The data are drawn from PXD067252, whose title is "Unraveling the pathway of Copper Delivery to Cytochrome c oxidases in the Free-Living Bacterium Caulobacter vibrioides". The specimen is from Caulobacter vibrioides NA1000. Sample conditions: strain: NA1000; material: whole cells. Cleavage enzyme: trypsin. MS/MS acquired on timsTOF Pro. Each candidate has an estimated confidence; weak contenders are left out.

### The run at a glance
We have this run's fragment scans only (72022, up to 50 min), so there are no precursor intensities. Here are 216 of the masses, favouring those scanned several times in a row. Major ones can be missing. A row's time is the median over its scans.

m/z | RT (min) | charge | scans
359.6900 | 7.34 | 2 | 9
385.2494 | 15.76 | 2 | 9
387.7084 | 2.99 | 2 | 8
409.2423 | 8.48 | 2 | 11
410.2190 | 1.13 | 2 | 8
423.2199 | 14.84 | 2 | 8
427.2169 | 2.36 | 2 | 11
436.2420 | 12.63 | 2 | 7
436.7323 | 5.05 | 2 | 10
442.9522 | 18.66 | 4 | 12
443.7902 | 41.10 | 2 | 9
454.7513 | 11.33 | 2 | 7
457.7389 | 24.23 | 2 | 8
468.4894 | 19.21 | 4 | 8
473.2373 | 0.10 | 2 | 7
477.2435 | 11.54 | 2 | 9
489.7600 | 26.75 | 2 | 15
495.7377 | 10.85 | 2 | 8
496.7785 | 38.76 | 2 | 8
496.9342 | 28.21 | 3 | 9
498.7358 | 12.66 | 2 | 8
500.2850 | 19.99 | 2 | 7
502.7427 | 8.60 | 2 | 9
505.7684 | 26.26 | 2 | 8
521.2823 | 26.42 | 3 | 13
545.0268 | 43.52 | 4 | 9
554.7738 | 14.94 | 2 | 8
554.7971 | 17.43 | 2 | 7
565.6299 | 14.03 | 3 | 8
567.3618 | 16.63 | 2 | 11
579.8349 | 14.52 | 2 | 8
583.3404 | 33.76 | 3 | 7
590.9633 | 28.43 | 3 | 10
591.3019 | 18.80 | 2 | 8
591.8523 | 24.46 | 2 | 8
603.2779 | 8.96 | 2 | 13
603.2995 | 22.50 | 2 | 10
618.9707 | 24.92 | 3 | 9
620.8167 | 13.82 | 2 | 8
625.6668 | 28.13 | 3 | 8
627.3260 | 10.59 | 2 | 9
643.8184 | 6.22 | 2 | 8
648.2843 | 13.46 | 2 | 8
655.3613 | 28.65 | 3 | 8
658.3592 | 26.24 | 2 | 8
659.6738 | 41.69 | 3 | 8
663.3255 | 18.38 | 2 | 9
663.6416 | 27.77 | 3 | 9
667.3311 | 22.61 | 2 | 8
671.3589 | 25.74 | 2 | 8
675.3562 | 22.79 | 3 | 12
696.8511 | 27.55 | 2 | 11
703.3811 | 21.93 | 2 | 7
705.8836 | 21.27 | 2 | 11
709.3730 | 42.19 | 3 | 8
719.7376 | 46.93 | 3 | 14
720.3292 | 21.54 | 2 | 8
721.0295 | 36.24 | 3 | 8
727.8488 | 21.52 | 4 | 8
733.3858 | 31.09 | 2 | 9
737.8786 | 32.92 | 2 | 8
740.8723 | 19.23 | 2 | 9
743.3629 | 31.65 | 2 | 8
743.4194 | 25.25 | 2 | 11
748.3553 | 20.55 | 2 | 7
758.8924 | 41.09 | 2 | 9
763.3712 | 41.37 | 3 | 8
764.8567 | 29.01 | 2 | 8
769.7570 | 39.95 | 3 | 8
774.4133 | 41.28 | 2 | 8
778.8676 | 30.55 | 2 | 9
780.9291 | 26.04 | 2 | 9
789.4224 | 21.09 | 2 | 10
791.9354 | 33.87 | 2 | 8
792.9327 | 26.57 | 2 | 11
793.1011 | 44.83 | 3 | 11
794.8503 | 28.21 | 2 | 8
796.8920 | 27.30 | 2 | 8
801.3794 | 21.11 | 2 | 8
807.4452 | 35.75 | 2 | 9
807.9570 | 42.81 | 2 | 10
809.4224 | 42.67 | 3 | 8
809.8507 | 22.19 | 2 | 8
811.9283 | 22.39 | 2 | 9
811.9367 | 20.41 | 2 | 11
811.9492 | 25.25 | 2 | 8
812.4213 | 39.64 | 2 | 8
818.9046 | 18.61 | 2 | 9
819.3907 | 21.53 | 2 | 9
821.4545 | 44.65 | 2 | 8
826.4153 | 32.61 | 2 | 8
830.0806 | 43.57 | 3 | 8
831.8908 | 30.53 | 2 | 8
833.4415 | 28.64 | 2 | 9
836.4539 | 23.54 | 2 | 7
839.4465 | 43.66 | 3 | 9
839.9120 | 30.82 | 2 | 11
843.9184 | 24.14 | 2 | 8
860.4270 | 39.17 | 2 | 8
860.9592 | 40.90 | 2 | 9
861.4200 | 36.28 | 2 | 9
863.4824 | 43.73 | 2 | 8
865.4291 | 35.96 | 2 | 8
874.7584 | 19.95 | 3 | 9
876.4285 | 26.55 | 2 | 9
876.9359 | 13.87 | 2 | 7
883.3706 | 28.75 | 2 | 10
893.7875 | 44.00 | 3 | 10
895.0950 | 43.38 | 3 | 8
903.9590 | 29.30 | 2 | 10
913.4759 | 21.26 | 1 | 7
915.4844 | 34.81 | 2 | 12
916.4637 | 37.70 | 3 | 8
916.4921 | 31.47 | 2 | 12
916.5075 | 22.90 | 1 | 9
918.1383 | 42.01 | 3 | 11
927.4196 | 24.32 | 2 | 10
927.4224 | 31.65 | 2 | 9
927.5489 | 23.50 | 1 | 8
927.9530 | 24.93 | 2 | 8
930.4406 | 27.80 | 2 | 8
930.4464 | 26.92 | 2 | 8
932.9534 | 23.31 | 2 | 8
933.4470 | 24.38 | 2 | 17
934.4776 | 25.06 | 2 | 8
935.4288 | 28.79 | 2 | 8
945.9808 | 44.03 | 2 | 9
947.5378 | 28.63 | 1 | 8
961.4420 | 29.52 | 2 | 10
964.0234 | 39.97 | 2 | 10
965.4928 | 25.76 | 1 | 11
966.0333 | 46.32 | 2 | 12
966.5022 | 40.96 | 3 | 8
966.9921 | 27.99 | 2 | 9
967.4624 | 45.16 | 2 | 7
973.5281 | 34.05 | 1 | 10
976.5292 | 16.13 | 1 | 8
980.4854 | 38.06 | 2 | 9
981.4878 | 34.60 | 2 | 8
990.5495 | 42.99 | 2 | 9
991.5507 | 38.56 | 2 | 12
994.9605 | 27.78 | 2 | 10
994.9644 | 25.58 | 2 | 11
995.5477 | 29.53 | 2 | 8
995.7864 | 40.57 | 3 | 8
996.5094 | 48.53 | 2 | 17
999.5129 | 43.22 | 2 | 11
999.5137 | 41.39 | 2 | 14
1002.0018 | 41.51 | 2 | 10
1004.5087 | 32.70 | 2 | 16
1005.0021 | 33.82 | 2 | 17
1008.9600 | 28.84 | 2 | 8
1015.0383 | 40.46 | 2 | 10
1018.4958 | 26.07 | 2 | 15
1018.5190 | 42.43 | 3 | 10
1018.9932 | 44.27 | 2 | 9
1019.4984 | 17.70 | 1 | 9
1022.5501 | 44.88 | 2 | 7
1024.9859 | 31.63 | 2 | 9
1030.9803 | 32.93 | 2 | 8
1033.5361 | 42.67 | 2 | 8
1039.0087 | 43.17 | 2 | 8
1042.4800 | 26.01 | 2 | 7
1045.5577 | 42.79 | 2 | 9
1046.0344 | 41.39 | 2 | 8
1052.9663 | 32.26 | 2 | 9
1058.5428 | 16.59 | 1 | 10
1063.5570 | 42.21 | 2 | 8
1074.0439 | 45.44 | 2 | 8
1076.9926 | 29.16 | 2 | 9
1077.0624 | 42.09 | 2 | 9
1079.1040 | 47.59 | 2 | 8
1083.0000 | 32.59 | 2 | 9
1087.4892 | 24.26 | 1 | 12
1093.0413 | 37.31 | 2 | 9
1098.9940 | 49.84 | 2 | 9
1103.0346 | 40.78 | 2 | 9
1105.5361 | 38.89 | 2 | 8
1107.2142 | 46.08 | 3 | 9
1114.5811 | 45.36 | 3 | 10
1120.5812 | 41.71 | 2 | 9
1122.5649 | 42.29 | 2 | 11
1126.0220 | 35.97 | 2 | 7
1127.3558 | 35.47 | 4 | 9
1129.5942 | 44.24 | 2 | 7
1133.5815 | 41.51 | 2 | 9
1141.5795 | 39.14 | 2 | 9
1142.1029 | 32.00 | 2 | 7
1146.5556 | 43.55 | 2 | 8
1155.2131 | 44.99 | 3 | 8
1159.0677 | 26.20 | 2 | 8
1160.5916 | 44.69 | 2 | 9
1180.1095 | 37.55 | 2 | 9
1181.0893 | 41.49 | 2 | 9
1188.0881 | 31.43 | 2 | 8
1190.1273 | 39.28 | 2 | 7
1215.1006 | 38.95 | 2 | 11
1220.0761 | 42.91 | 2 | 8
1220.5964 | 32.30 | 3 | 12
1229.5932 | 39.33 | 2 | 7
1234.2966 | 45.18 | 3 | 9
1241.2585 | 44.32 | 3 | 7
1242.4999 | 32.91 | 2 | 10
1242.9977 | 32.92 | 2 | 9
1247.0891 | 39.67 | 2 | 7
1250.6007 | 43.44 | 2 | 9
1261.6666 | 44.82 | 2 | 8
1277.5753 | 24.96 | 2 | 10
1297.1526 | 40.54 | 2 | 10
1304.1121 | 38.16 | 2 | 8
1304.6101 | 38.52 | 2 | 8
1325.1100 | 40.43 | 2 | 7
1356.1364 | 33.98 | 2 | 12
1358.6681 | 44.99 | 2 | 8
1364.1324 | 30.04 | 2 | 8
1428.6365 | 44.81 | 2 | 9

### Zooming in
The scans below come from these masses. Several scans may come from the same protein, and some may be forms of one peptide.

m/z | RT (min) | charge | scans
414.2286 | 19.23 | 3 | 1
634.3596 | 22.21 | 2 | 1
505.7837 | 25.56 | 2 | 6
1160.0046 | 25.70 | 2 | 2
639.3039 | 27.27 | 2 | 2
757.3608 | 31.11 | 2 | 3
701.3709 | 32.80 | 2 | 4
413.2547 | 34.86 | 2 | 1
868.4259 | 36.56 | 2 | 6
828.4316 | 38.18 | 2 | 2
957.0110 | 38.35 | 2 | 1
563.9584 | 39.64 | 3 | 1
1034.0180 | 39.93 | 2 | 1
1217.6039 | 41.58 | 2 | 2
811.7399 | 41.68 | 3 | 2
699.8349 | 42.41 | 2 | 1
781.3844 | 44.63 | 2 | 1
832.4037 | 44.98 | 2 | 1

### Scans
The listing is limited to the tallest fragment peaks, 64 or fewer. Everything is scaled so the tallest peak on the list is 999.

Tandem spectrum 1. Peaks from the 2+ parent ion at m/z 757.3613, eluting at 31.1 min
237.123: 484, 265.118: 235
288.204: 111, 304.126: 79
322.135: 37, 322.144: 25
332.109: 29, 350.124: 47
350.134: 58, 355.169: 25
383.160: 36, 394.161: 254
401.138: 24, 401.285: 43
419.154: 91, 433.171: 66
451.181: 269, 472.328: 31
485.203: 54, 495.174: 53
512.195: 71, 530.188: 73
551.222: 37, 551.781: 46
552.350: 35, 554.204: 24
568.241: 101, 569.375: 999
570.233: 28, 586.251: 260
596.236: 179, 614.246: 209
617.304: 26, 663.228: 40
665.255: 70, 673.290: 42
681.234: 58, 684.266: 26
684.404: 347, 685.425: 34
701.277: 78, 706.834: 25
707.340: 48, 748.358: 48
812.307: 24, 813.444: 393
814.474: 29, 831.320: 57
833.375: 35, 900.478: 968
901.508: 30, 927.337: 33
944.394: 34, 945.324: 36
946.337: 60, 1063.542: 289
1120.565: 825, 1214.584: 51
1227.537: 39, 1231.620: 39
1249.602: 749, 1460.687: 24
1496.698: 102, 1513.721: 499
Candidates:
#1 TYEGYSEDPAIIR 0.99
Marked peaks: 237.123 -> a(2) | 265.118 -> b(2) | 288.204 -> y(2) | 332.109 -> SED internal | 350.134 -> YEG internal | 394.161 -> b(3) | 401.285 -> y(3) | 433.171 -> b(4)-H2O | 451.181 -> b(4) | 472.328 -> y(4) | 495.174 -> YSED internal | 551.781 -> y(10)-H2O²⁺ | 552.350 -> y(5)-NH3 | 569.375 -> y(5) | 586.251 -> a(5) | 596.236 -> b(5)-H2O | 614.246 -> b(5) | 684.404 -> y(6) | 701.277 -> b(6) | 706.834 -> y(12)²⁺ | 748.358 -> precursor-H2O²⁺ | 812.307 -> b(7)-H2O | 813.444 -> y(7) | 900.478 -> y(8) | 927.337 -> b(8)-H2O | 1063.542 -> y(9) | 1120.565 -> y(10) | 1249.602 -> y(11) | 1513.721 -> precursor

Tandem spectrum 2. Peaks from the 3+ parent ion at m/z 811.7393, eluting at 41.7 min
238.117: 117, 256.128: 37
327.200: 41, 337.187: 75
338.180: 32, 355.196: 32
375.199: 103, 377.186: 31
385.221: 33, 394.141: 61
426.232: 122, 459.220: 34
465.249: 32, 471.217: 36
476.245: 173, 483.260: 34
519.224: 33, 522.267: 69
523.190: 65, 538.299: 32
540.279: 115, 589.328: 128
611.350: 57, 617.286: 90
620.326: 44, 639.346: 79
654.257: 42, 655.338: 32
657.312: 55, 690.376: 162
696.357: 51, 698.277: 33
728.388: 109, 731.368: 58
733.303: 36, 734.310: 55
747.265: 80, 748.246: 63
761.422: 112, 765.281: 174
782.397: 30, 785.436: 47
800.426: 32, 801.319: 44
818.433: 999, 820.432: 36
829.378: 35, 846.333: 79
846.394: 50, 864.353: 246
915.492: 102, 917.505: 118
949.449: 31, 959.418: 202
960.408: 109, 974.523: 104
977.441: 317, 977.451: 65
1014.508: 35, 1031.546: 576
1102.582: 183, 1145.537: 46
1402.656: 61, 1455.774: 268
Candidates:
#1 MDFENQVIPASVAGGVGATLTNGGK 0.99
Marked peaks: 238.117 -> PAS-H2O internal | 256.128 -> PAS internal | 355.196 -> PASV internal | 375.199 -> y(4) | 394.141 -> b(3) | 426.232 -> PASVA internal | 459.220 -> y(5)-NH3 | 471.217 -> ENQV internal | 476.245 -> y(5) | 523.190 -> b(4) | 589.328 -> y(6) | 690.376 -> y(7) | 747.265 -> b(6)-H2O | 761.422 -> y(8) | 765.281 -> b(6) | 785.436 -> y(18)²⁺ | 800.426 -> y(9)-H2O | 818.433 -> y(9) | 846.333 -> b(7)-H2O | 864.353 -> b(7) | 917.505 -> y(10) | 949.449 -> a(8) | 959.418 -> b(8)-H2O | 960.408 -> b(8)-NH3 | 974.523 -> y(11) | 977.441 -> b(8) | 1014.508 -> y(12)-NH3 | 1031.546 -> y(12) | 1102.582 -> y(13) | 1145.537 -> b(10) | 1402.656 -> b(13)

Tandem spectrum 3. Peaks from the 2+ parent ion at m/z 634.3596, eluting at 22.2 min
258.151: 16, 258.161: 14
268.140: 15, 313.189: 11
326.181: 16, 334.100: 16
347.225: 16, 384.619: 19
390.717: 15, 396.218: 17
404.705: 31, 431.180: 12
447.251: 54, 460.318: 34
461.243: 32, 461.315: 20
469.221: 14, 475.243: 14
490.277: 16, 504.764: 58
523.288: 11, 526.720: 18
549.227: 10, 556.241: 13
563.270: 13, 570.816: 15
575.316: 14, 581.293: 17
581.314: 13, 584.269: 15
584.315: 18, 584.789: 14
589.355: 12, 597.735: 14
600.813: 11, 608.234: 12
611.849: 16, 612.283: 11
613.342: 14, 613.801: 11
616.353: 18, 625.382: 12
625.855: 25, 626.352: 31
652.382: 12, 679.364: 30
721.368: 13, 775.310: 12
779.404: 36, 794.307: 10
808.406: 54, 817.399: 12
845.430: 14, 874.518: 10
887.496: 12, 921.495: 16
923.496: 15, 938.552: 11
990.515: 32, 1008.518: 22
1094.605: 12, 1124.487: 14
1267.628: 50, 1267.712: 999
Candidates:
#1 TRHQGVELSLK 0.99
Marked peaks: 258.161 -> b(2) | 347.225 -> y(3) | 404.705 -> b(7)²⁺ | 460.318 -> y(4) | 461.243 -> b(8)²⁺ | 504.764 -> b(9)²⁺ | 563.270 -> b(5)-NH3 | 575.316 -> y(10)-NH3²⁺ | 589.355 -> y(5) | 625.855 -> precursor-NH3²⁺ | 626.352 -> precursor-NH3²⁺ 13C | 679.364 -> b(6) | 808.406 -> b(7) | 921.495 -> b(8) | 990.515 -> b(9)-H2O | 1008.518 -> b(9) | 1267.712 -> precursor

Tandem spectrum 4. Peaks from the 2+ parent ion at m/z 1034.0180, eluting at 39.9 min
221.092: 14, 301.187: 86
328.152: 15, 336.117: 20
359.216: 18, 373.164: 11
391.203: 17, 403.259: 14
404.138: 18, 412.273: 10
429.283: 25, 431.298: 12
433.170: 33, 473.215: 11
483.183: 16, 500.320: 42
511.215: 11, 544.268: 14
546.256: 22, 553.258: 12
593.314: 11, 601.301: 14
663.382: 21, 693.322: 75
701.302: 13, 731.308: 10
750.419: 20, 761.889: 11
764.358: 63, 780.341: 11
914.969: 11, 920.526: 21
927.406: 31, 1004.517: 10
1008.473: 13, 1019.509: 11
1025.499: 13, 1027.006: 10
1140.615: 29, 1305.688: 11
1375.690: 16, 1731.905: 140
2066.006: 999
Candidates:
#1 GYDPLFAYGYGLSYAKPGK 0.99
Marked peaks: 221.092 -> b(2) | 301.187 -> y(3) | 336.117 -> b(3) | 429.283 -> y(4) | 433.170 -> b(4) | 500.320 -> y(5) | 546.256 -> b(5) | 663.382 -> y(6) | 693.322 -> b(6) | 750.419 -> y(7) | 764.358 -> b(7) | 914.969 -> y(17)-H2O²⁺ | 920.526 -> y(9) | 1025.499 -> precursor-NH3²⁺ | 1140.615 -> y(11) | 1731.905 -> y(16)

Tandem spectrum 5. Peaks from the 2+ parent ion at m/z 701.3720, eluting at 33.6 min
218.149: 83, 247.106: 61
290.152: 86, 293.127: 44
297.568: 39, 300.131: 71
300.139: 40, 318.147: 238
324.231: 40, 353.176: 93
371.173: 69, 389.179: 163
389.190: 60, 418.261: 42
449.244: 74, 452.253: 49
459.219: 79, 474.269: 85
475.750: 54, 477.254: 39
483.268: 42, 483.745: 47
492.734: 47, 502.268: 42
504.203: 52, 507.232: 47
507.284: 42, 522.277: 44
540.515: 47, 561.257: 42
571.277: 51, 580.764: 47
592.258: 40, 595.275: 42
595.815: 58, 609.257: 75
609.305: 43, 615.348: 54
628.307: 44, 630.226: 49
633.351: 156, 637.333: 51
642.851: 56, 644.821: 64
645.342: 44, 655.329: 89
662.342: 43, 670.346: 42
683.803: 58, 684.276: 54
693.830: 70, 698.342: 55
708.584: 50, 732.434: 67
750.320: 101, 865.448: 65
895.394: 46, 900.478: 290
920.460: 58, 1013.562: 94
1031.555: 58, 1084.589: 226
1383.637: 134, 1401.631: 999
Candidates: not identified

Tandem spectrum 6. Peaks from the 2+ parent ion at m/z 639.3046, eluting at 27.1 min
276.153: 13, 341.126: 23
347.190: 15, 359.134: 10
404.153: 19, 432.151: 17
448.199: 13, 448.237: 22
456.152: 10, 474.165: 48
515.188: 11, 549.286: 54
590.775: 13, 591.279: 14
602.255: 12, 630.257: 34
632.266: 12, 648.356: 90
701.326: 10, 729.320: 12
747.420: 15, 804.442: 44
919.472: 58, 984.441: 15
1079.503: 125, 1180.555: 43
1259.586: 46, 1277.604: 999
Candidates:
#1 PTC[+57.0215]DGVVTTAEK 0.99
Marked peaks: 276.153 -> y(2) | 341.126 -> b(3)-H2O | 347.190 -> y(3) | 359.134 -> b(3) | 432.151 -> C[+57.0215]DGV internal | 448.237 -> y(4) | 456.152 -> b(4)-H2O | 474.165 -> b(4) | 549.286 -> y(5) | 590.775 -> y(11)²⁺ | 591.279 -> y(11)²⁺ 13C | 602.255 -> a(6) | 630.257 -> b(6) | 648.356 -> y(6) | 701.326 -> a(7) | 729.320 -> b(7) | 747.420 -> y(7) | 804.442 -> y(8) | 919.472 -> y(9) | 984.441 -> b(10)-H2O | 1079.503 -> y(10) | 1180.555 -> y(11) | 1277.604 -> precursor

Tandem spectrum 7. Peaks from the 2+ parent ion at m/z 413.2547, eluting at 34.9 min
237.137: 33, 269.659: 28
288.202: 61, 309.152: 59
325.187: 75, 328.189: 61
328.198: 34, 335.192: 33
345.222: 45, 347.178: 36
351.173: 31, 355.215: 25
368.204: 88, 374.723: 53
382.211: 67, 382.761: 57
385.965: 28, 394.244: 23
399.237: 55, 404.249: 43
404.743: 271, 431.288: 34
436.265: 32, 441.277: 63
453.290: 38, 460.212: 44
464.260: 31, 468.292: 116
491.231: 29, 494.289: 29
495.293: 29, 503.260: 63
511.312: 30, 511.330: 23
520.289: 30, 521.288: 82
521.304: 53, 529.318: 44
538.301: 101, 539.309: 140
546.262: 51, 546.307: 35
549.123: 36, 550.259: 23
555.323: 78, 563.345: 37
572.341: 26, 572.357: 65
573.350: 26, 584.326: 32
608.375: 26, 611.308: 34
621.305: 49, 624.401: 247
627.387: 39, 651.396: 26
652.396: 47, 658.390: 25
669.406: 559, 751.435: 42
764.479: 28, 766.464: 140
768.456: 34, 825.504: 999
Candidates:
#1 RPNIGIR 0.98
Marked peaks: 237.137 -> b(2)-NH3 | 269.659 -> b(5)²⁺ | 288.202 -> y(2) | 325.187 -> PNI internal | 328.198 -> y(3)-NH3 | 345.222 -> y(3) | 351.173 -> b(3)-NH3 | 368.204 -> b(3) | 382.211 -> PNIG internal | 404.249 -> precursor-H2O²⁺ | 404.743 -> precursor-NH3²⁺ | 441.277 -> y(4)-NH3 | 464.260 -> b(4)-NH3 | 495.293 -> PNIGI internal | 520.289 -> b(5)-H2O | 521.288 -> b(5)-NH3 | 538.301 -> b(5) | 555.323 -> y(5)-NH3 | 572.357 -> y(5) | 651.396 -> b(6) | 669.406 -> y(6) | 825.504 -> precursor

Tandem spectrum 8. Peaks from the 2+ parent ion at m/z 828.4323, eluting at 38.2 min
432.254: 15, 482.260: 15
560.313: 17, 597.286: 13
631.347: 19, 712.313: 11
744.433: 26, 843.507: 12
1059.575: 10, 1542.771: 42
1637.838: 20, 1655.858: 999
Candidates:
#1 LPDGVDDTVLAQSIGR 0.99
Marked peaks: 432.254 -> y(4) | 482.260 -> b(5) | 560.313 -> y(5) | 597.286 -> b(6) | 631.347 -> y(6) | 712.313 -> b(7) | 744.433 -> y(7) | 843.507 -> y(8) | 1059.575 -> y(10) | 1542.771 -> y(15) | 1655.858 -> precursor

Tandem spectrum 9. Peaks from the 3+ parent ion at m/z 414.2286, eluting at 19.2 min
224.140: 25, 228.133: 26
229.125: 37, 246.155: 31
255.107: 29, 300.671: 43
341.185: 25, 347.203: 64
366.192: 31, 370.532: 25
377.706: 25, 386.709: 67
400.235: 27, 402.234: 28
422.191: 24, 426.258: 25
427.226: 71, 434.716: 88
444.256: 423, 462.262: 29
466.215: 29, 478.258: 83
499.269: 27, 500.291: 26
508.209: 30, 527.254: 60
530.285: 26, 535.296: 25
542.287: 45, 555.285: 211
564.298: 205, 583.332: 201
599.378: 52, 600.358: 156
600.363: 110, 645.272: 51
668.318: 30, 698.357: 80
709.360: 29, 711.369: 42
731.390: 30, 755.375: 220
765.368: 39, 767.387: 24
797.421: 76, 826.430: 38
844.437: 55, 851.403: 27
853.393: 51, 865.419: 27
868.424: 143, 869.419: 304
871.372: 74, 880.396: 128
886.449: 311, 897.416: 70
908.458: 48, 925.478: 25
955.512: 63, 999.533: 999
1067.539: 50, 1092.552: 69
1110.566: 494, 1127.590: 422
Candidates:
#1 LQLNGDRPTAR 0.99
Marked peaks: 224.140 -> b(2)-H2O | 228.133 -> LN internal | 246.155 -> y(2) | 347.203 -> y(3) | 377.706 -> y(7)-H2O²⁺ | 386.709 -> y(7)²⁺ | 427.226 -> y(4)-NH3 | 444.256 -> y(4) | 564.298 -> y(10)²⁺ | 583.332 -> y(5)-NH3 | 600.358 -> y(5) | 698.357 -> y(6)-NH3 | 755.375 -> y(7)-NH3 | 797.421 -> b(7) | 869.419 -> y(8)-NH3 | 886.449 -> y(8) | 999.533 -> y(9) | 1110.566 -> y(10)-NH3 | 1127.590 -> y(10)

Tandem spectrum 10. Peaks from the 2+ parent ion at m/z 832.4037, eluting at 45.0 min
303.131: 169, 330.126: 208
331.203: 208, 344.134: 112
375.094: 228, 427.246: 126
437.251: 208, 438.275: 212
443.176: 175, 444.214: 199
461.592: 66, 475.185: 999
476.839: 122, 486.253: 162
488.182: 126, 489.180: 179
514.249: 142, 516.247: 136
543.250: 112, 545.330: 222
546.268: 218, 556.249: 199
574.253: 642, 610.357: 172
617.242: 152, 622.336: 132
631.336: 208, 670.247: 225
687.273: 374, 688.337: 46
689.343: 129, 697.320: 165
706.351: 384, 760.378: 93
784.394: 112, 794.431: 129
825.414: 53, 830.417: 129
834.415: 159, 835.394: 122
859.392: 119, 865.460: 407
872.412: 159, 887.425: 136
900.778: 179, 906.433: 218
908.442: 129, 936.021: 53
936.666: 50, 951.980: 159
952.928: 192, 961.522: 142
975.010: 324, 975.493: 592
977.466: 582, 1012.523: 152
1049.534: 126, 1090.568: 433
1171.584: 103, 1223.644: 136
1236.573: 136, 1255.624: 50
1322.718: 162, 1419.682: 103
Candidates:
#1 MIDDVLAAELMSEAR 0.99
Marked peaks: 330.126 -> DDV internal | 444.214 -> y(4)-H2O | 475.185 -> b(4) | 556.249 -> b(5)-H2O | 574.253 -> b(5) | 688.337 -> y(6)-H2O | 706.351 -> y(6) | 835.394 -> y(7) | 906.433 -> y(8) | 977.466 -> y(9) | 1090.568 -> y(10) | 1419.682 -> y(13)

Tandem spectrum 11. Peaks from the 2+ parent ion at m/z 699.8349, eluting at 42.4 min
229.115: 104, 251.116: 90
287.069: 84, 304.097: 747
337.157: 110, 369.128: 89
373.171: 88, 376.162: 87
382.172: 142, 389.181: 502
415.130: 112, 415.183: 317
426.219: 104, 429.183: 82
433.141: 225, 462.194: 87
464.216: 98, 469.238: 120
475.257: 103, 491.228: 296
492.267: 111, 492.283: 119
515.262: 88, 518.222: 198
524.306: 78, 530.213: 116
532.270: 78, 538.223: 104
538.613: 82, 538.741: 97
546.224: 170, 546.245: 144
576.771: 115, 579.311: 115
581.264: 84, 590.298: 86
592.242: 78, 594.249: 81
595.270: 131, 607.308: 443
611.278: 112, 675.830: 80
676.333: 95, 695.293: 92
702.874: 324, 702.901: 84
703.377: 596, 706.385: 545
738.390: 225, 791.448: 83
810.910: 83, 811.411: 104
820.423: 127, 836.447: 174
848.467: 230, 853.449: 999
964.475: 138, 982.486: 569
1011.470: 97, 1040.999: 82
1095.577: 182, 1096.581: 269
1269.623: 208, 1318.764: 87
Candidates: unknown

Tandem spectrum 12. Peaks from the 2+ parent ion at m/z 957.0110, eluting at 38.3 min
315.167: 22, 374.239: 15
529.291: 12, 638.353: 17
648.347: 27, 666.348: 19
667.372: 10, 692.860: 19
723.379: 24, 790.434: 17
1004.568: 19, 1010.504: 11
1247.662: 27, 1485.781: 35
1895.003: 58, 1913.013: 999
Candidates:
#1 ATAAITHGWTLSESLNLK 0.99
Marked peaks: 315.167 -> b(4) | 374.239 -> y(3) | 529.291 -> b(6) | 648.347 -> b(7)-H2O | 666.348 -> b(7) | 692.860 -> y(12)²⁺ | 723.379 -> b(8) | 790.434 -> y(7) | 1004.568 -> y(9) | 1010.504 -> b(10) | 1247.662 -> y(11) | 1485.781 -> y(13) | 1913.013 -> precursor

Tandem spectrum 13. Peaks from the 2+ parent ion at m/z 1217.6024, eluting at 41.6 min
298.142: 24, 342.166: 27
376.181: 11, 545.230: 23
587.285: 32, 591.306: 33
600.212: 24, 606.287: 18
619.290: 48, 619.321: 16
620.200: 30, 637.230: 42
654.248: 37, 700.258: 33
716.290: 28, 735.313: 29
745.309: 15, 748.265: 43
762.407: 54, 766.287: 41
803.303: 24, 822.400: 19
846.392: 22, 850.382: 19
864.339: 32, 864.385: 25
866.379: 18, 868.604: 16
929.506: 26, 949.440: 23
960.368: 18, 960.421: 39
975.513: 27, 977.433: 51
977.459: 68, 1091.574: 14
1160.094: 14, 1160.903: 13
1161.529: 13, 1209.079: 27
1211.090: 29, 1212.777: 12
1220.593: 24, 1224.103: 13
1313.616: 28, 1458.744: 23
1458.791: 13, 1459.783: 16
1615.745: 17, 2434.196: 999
Candidates:
#1 MDFENQVIPASVAGGVGATLTN[+0.9840]GGK 0.35
Marked peaks: 376.181 -> y(4) | 620.200 -> b(5)-NH3 | 637.230 -> b(5) | 748.265 -> b(6)-NH3 | 762.407 -> y(8) | 864.339 -> b(7) | 949.440 -> a(8) | 960.421 -> b(8)-NH3 | 975.513 -> y(11) | 977.433 -> b(8) | 1209.079 -> precursor-NH3²⁺ | 1313.616 -> b(12)-H2O | 2434.196 -> precursor

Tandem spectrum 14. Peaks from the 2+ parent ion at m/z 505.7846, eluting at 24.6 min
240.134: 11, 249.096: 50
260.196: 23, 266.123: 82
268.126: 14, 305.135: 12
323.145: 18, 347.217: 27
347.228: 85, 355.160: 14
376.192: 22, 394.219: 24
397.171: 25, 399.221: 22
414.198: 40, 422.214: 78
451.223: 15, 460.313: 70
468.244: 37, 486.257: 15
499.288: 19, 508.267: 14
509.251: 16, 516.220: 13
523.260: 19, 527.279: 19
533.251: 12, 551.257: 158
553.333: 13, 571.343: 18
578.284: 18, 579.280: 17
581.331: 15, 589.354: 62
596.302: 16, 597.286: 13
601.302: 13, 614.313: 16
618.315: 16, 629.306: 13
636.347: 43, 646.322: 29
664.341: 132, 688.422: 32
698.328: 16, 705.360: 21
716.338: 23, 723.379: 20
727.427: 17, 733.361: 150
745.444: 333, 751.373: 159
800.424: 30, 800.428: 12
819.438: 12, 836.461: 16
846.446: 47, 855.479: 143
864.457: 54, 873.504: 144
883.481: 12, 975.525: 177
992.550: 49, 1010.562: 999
Against scan 3, the neutral mass is about 257.15 Da lighter. Recurring here: scan 3's y(3), y(4) and y(5). Shifted by that mass, divided by the ion's charge: that scan's b(6) to 422.214 (b(4) here), b(7) to 551.257 (b(5) here), b(8) to 664.341 (b(6) here), b(9) to 751.373 (b(7) here), b(9)²⁺ to 376.192 (b(7)²⁺ here).
Candidates:
#1 HQGVELSLK 0.99
Marked peaks: 249.096 -> b(2)-NH3 | 260.196 -> y(2) | 266.123 -> b(2) | 305.135 -> b(3)-H2O | 323.145 -> b(3) | 347.228 -> y(3) | 376.192 -> b(7)²⁺ | 394.219 -> a(4) | 399.221 -> GVEL internal | 414.198 -> QGVE internal | 422.214 -> b(4) | 460.313 -> y(4) | 523.260 -> a(5) | 533.251 -> b(5)-H2O | 551.257 -> b(5) | 571.343 -> y(5)-H2O | 589.354 -> y(5) | 636.347 -> a(6) | 664.341 -> b(6) | 688.422 -> y(6) | 723.379 -> a(7) | 727.427 -> y(7)-H2O | 733.361 -> b(7)-H2O | 745.444 -> y(7) | 751.373 -> b(7) | 836.461 -> a(8) | 846.446 -> b(8)-H2O | 864.457 -> b(8) | 873.504 -> y(8) | 1010.562 -> precursor

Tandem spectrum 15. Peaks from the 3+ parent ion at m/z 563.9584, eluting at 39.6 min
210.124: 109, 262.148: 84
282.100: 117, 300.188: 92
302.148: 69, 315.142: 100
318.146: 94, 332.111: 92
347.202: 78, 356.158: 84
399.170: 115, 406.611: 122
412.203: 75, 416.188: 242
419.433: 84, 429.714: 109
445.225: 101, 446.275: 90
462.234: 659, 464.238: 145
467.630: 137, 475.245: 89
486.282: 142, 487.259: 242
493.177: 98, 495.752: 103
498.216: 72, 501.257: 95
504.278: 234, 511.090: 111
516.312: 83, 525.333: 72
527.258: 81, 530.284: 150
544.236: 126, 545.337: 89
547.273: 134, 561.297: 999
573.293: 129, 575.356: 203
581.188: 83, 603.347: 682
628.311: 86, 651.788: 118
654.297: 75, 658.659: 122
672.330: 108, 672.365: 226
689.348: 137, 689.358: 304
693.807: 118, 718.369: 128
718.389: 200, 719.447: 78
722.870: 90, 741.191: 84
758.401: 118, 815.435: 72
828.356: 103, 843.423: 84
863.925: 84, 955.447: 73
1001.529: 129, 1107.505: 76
Candidates:
#1 KDFLVDPWQVAESR 0.99
Marked peaks: 262.148 -> y(2) | 315.142 -> WQ internal | 429.714 -> y(7)-NH3²⁺ | 462.234 -> y(4) | 487.259 -> b(4)-NH3 | 501.257 -> b(8)²⁺ | 504.278 -> b(4) | 561.297 -> y(5) | 575.356 -> a(5) | 603.347 -> b(5) | 672.330 -> y(6)-NH3 | 689.358 -> y(6) | 718.369 -> b(6) | 815.435 -> b(7) | 955.447 -> y(8)-NH3 | 1001.529 -> b(8)

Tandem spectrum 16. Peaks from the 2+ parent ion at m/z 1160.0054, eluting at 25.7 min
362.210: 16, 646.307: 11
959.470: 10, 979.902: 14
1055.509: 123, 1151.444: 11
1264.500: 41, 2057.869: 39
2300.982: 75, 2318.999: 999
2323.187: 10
Candidates:
#1 YVVAGGDDDEENPPSQDINRE 0.60
Marked peaks: 362.210 -> b(3) | 646.307 -> y(5) | 1055.509 -> y(9) | 1264.500 -> b(12) | 2318.999 -> precursor

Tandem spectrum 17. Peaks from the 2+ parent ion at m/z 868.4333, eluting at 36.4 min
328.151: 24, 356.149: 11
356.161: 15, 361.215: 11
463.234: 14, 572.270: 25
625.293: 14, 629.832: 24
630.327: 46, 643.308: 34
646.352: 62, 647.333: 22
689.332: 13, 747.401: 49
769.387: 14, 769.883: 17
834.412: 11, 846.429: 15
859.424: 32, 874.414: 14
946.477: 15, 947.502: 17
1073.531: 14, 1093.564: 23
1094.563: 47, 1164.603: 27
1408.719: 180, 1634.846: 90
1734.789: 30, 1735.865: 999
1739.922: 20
Candidates:
#1 TPEPFAFQATPSTSVR 0.99
Marked peaks: 328.151 -> b(3) | 361.215 -> y(3) | 463.234 -> PFAF internal | 572.270 -> b(5) | 625.293 -> b(6)-H2O | 643.308 -> b(6) | 646.352 -> y(6) | 647.333 -> y(12)-H2O²⁺ | 689.332 -> PEPFAF internal | 747.401 -> y(7) | 769.387 -> y(14)²⁺ | 769.883 -> y(14)²⁺ 13C | 859.424 -> precursor-H2O²⁺ | 1093.564 -> y(10) | 1164.603 -> y(11) | 1408.719 -> y(13) | 1735.865 -> precursor

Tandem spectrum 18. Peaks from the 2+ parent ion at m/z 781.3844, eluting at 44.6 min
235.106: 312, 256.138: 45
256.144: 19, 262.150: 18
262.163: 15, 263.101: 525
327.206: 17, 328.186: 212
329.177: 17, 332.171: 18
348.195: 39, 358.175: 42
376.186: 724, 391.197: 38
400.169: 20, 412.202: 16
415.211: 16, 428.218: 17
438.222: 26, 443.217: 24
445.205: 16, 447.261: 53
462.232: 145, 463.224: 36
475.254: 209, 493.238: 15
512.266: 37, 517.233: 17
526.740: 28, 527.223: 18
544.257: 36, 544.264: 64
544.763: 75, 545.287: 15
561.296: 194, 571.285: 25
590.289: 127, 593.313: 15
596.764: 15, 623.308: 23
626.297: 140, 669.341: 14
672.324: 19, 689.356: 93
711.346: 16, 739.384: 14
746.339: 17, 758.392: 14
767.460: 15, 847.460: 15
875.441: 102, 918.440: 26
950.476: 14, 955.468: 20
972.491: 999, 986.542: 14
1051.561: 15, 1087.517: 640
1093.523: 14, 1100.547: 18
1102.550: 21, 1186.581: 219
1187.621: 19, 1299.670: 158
Against scan 15, this peptide measures about 128.10 Da lighter. Recurring here: scan 15's y(2), y(4), y(5) and y(6). Moved by the same mass: scan 15's b(4) to 376.186 (b(3) here), b(5) to 475.254 (b(4) here).
Candidates:
#1 DFLVDPWQVAESR 0.99
Marked peaks: 235.106 -> a(2) | 262.150 -> y(2) | 263.101 -> b(2) | 328.186 -> LVD internal | 348.195 -> a(3) | 358.175 -> b(3)-H2O | 376.186 -> b(3) | 391.197 -> y(3) | 438.222 -> y(7)²⁺ | 445.205 -> y(4)-NH3 | 447.261 -> a(4) | 462.232 -> y(4) | 475.254 -> b(4) | 527.223 -> DPWQ internal | 544.264 -> y(9)²⁺ | 544.763 -> y(9)²⁺ 13C | 561.296 -> y(5) | 590.289 -> b(5) | 672.324 -> y(6)-NH3 | 689.356 -> y(6) | 711.346 -> PWQVAE internal | 875.441 -> y(7) | 955.468 -> y(8)-NH3 | 972.491 -> y(8) | 1087.517 -> y(9) | 1100.547 -> b(9) | 1186.581 -> y(10) | 1299.670 -> y(11)

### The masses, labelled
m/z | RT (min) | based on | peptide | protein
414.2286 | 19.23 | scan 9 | LQLNGDRPTAR | TonB-dependent receptor (A0A0H3C625)
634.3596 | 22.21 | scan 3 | TRHQGVELSLK | TonB-dependent receptor (A0A0H3C625)
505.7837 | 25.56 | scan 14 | HQGVELSLK | TonB-dependent receptor (A0A0H3C625)
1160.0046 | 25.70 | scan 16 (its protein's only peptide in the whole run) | YVVAGGDDDEENPPSQDINRE (uncertain) | yacG, if the peptide is right (rests on one peptide)
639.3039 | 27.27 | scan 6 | PTC[+57.0215]DGVVTTAEK | Lipoprotein (A0A0H3CBX8)
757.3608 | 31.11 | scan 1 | TYEGYSEDPAIIR | Glucan 1,4-beta-glucosidase (A0A0H3C7X7)
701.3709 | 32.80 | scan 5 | unknown | -
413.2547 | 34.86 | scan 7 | RPNIGIR | TonB-dependent receptor (A0A0H3C625)
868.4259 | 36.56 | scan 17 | TPEPFAFQATPSTSVR | Glucan 1,4-beta-glucosidase (A0A0H3C7X7)
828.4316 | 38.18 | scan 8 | LPDGVDDTVLAQSIGR | Lipoprotein (A0A0H3CBX8)
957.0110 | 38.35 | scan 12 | ATAAITHGWTLSESLNLK | TonB-dependent receptor (A0A0H3C625)
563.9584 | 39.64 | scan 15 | KDFLVDPWQVAESR | trpC
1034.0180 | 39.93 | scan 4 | GYDPLFAYGYGLSYAKPGK | Glucan 1,4-beta-glucosidase (A0A0H3C7X7)
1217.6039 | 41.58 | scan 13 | MDFENQVIPASVAGGVGATLTN[+0.9840]GGK (only a guess) | TonB-dependent receptor (A0A0H3C625), if the peptide is right
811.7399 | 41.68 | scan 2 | MDFENQVIPASVAGGVGATLTNGGK | TonB-dependent receptor (A0A0H3C625)
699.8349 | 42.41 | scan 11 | unknown | -
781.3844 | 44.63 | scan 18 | DFLVDPWQVAESR | trpC
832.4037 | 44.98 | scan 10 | MIDDVLAAELMSEAR | trpC

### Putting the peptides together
- Scans 1, 4 and 17: 3 peptides of Glucan 1,4-beta-glucosidase (CCNA_00839, A0A0H3C7X7). These scans cover residues 203-215, 630-648 and 674-689 of its 826 residues.
- Scans 2, 3, 7, 9, 12 and 14: 6 peptides of TonB-dependent receptor (CCNA_00138, A0A0H3C625). These scans cover residues 102-108, 289-306, 392-402 and 538-573 of its 730 residues. Scan 13 may belong here too.
- Scans 6 and 8: 2 peptides of Lipoprotein (CCNA_02379, A0A0H3CBX8). These scans cover residues 26-41 and 75-86 of its 159 residues.
- Scans 10, 15 and 18: 3 peptides of Indole-3-glycerol phosphate synthase (trpC, B8GWP9). These scans cover residues 121-134 and 147-161 of its 262 residues.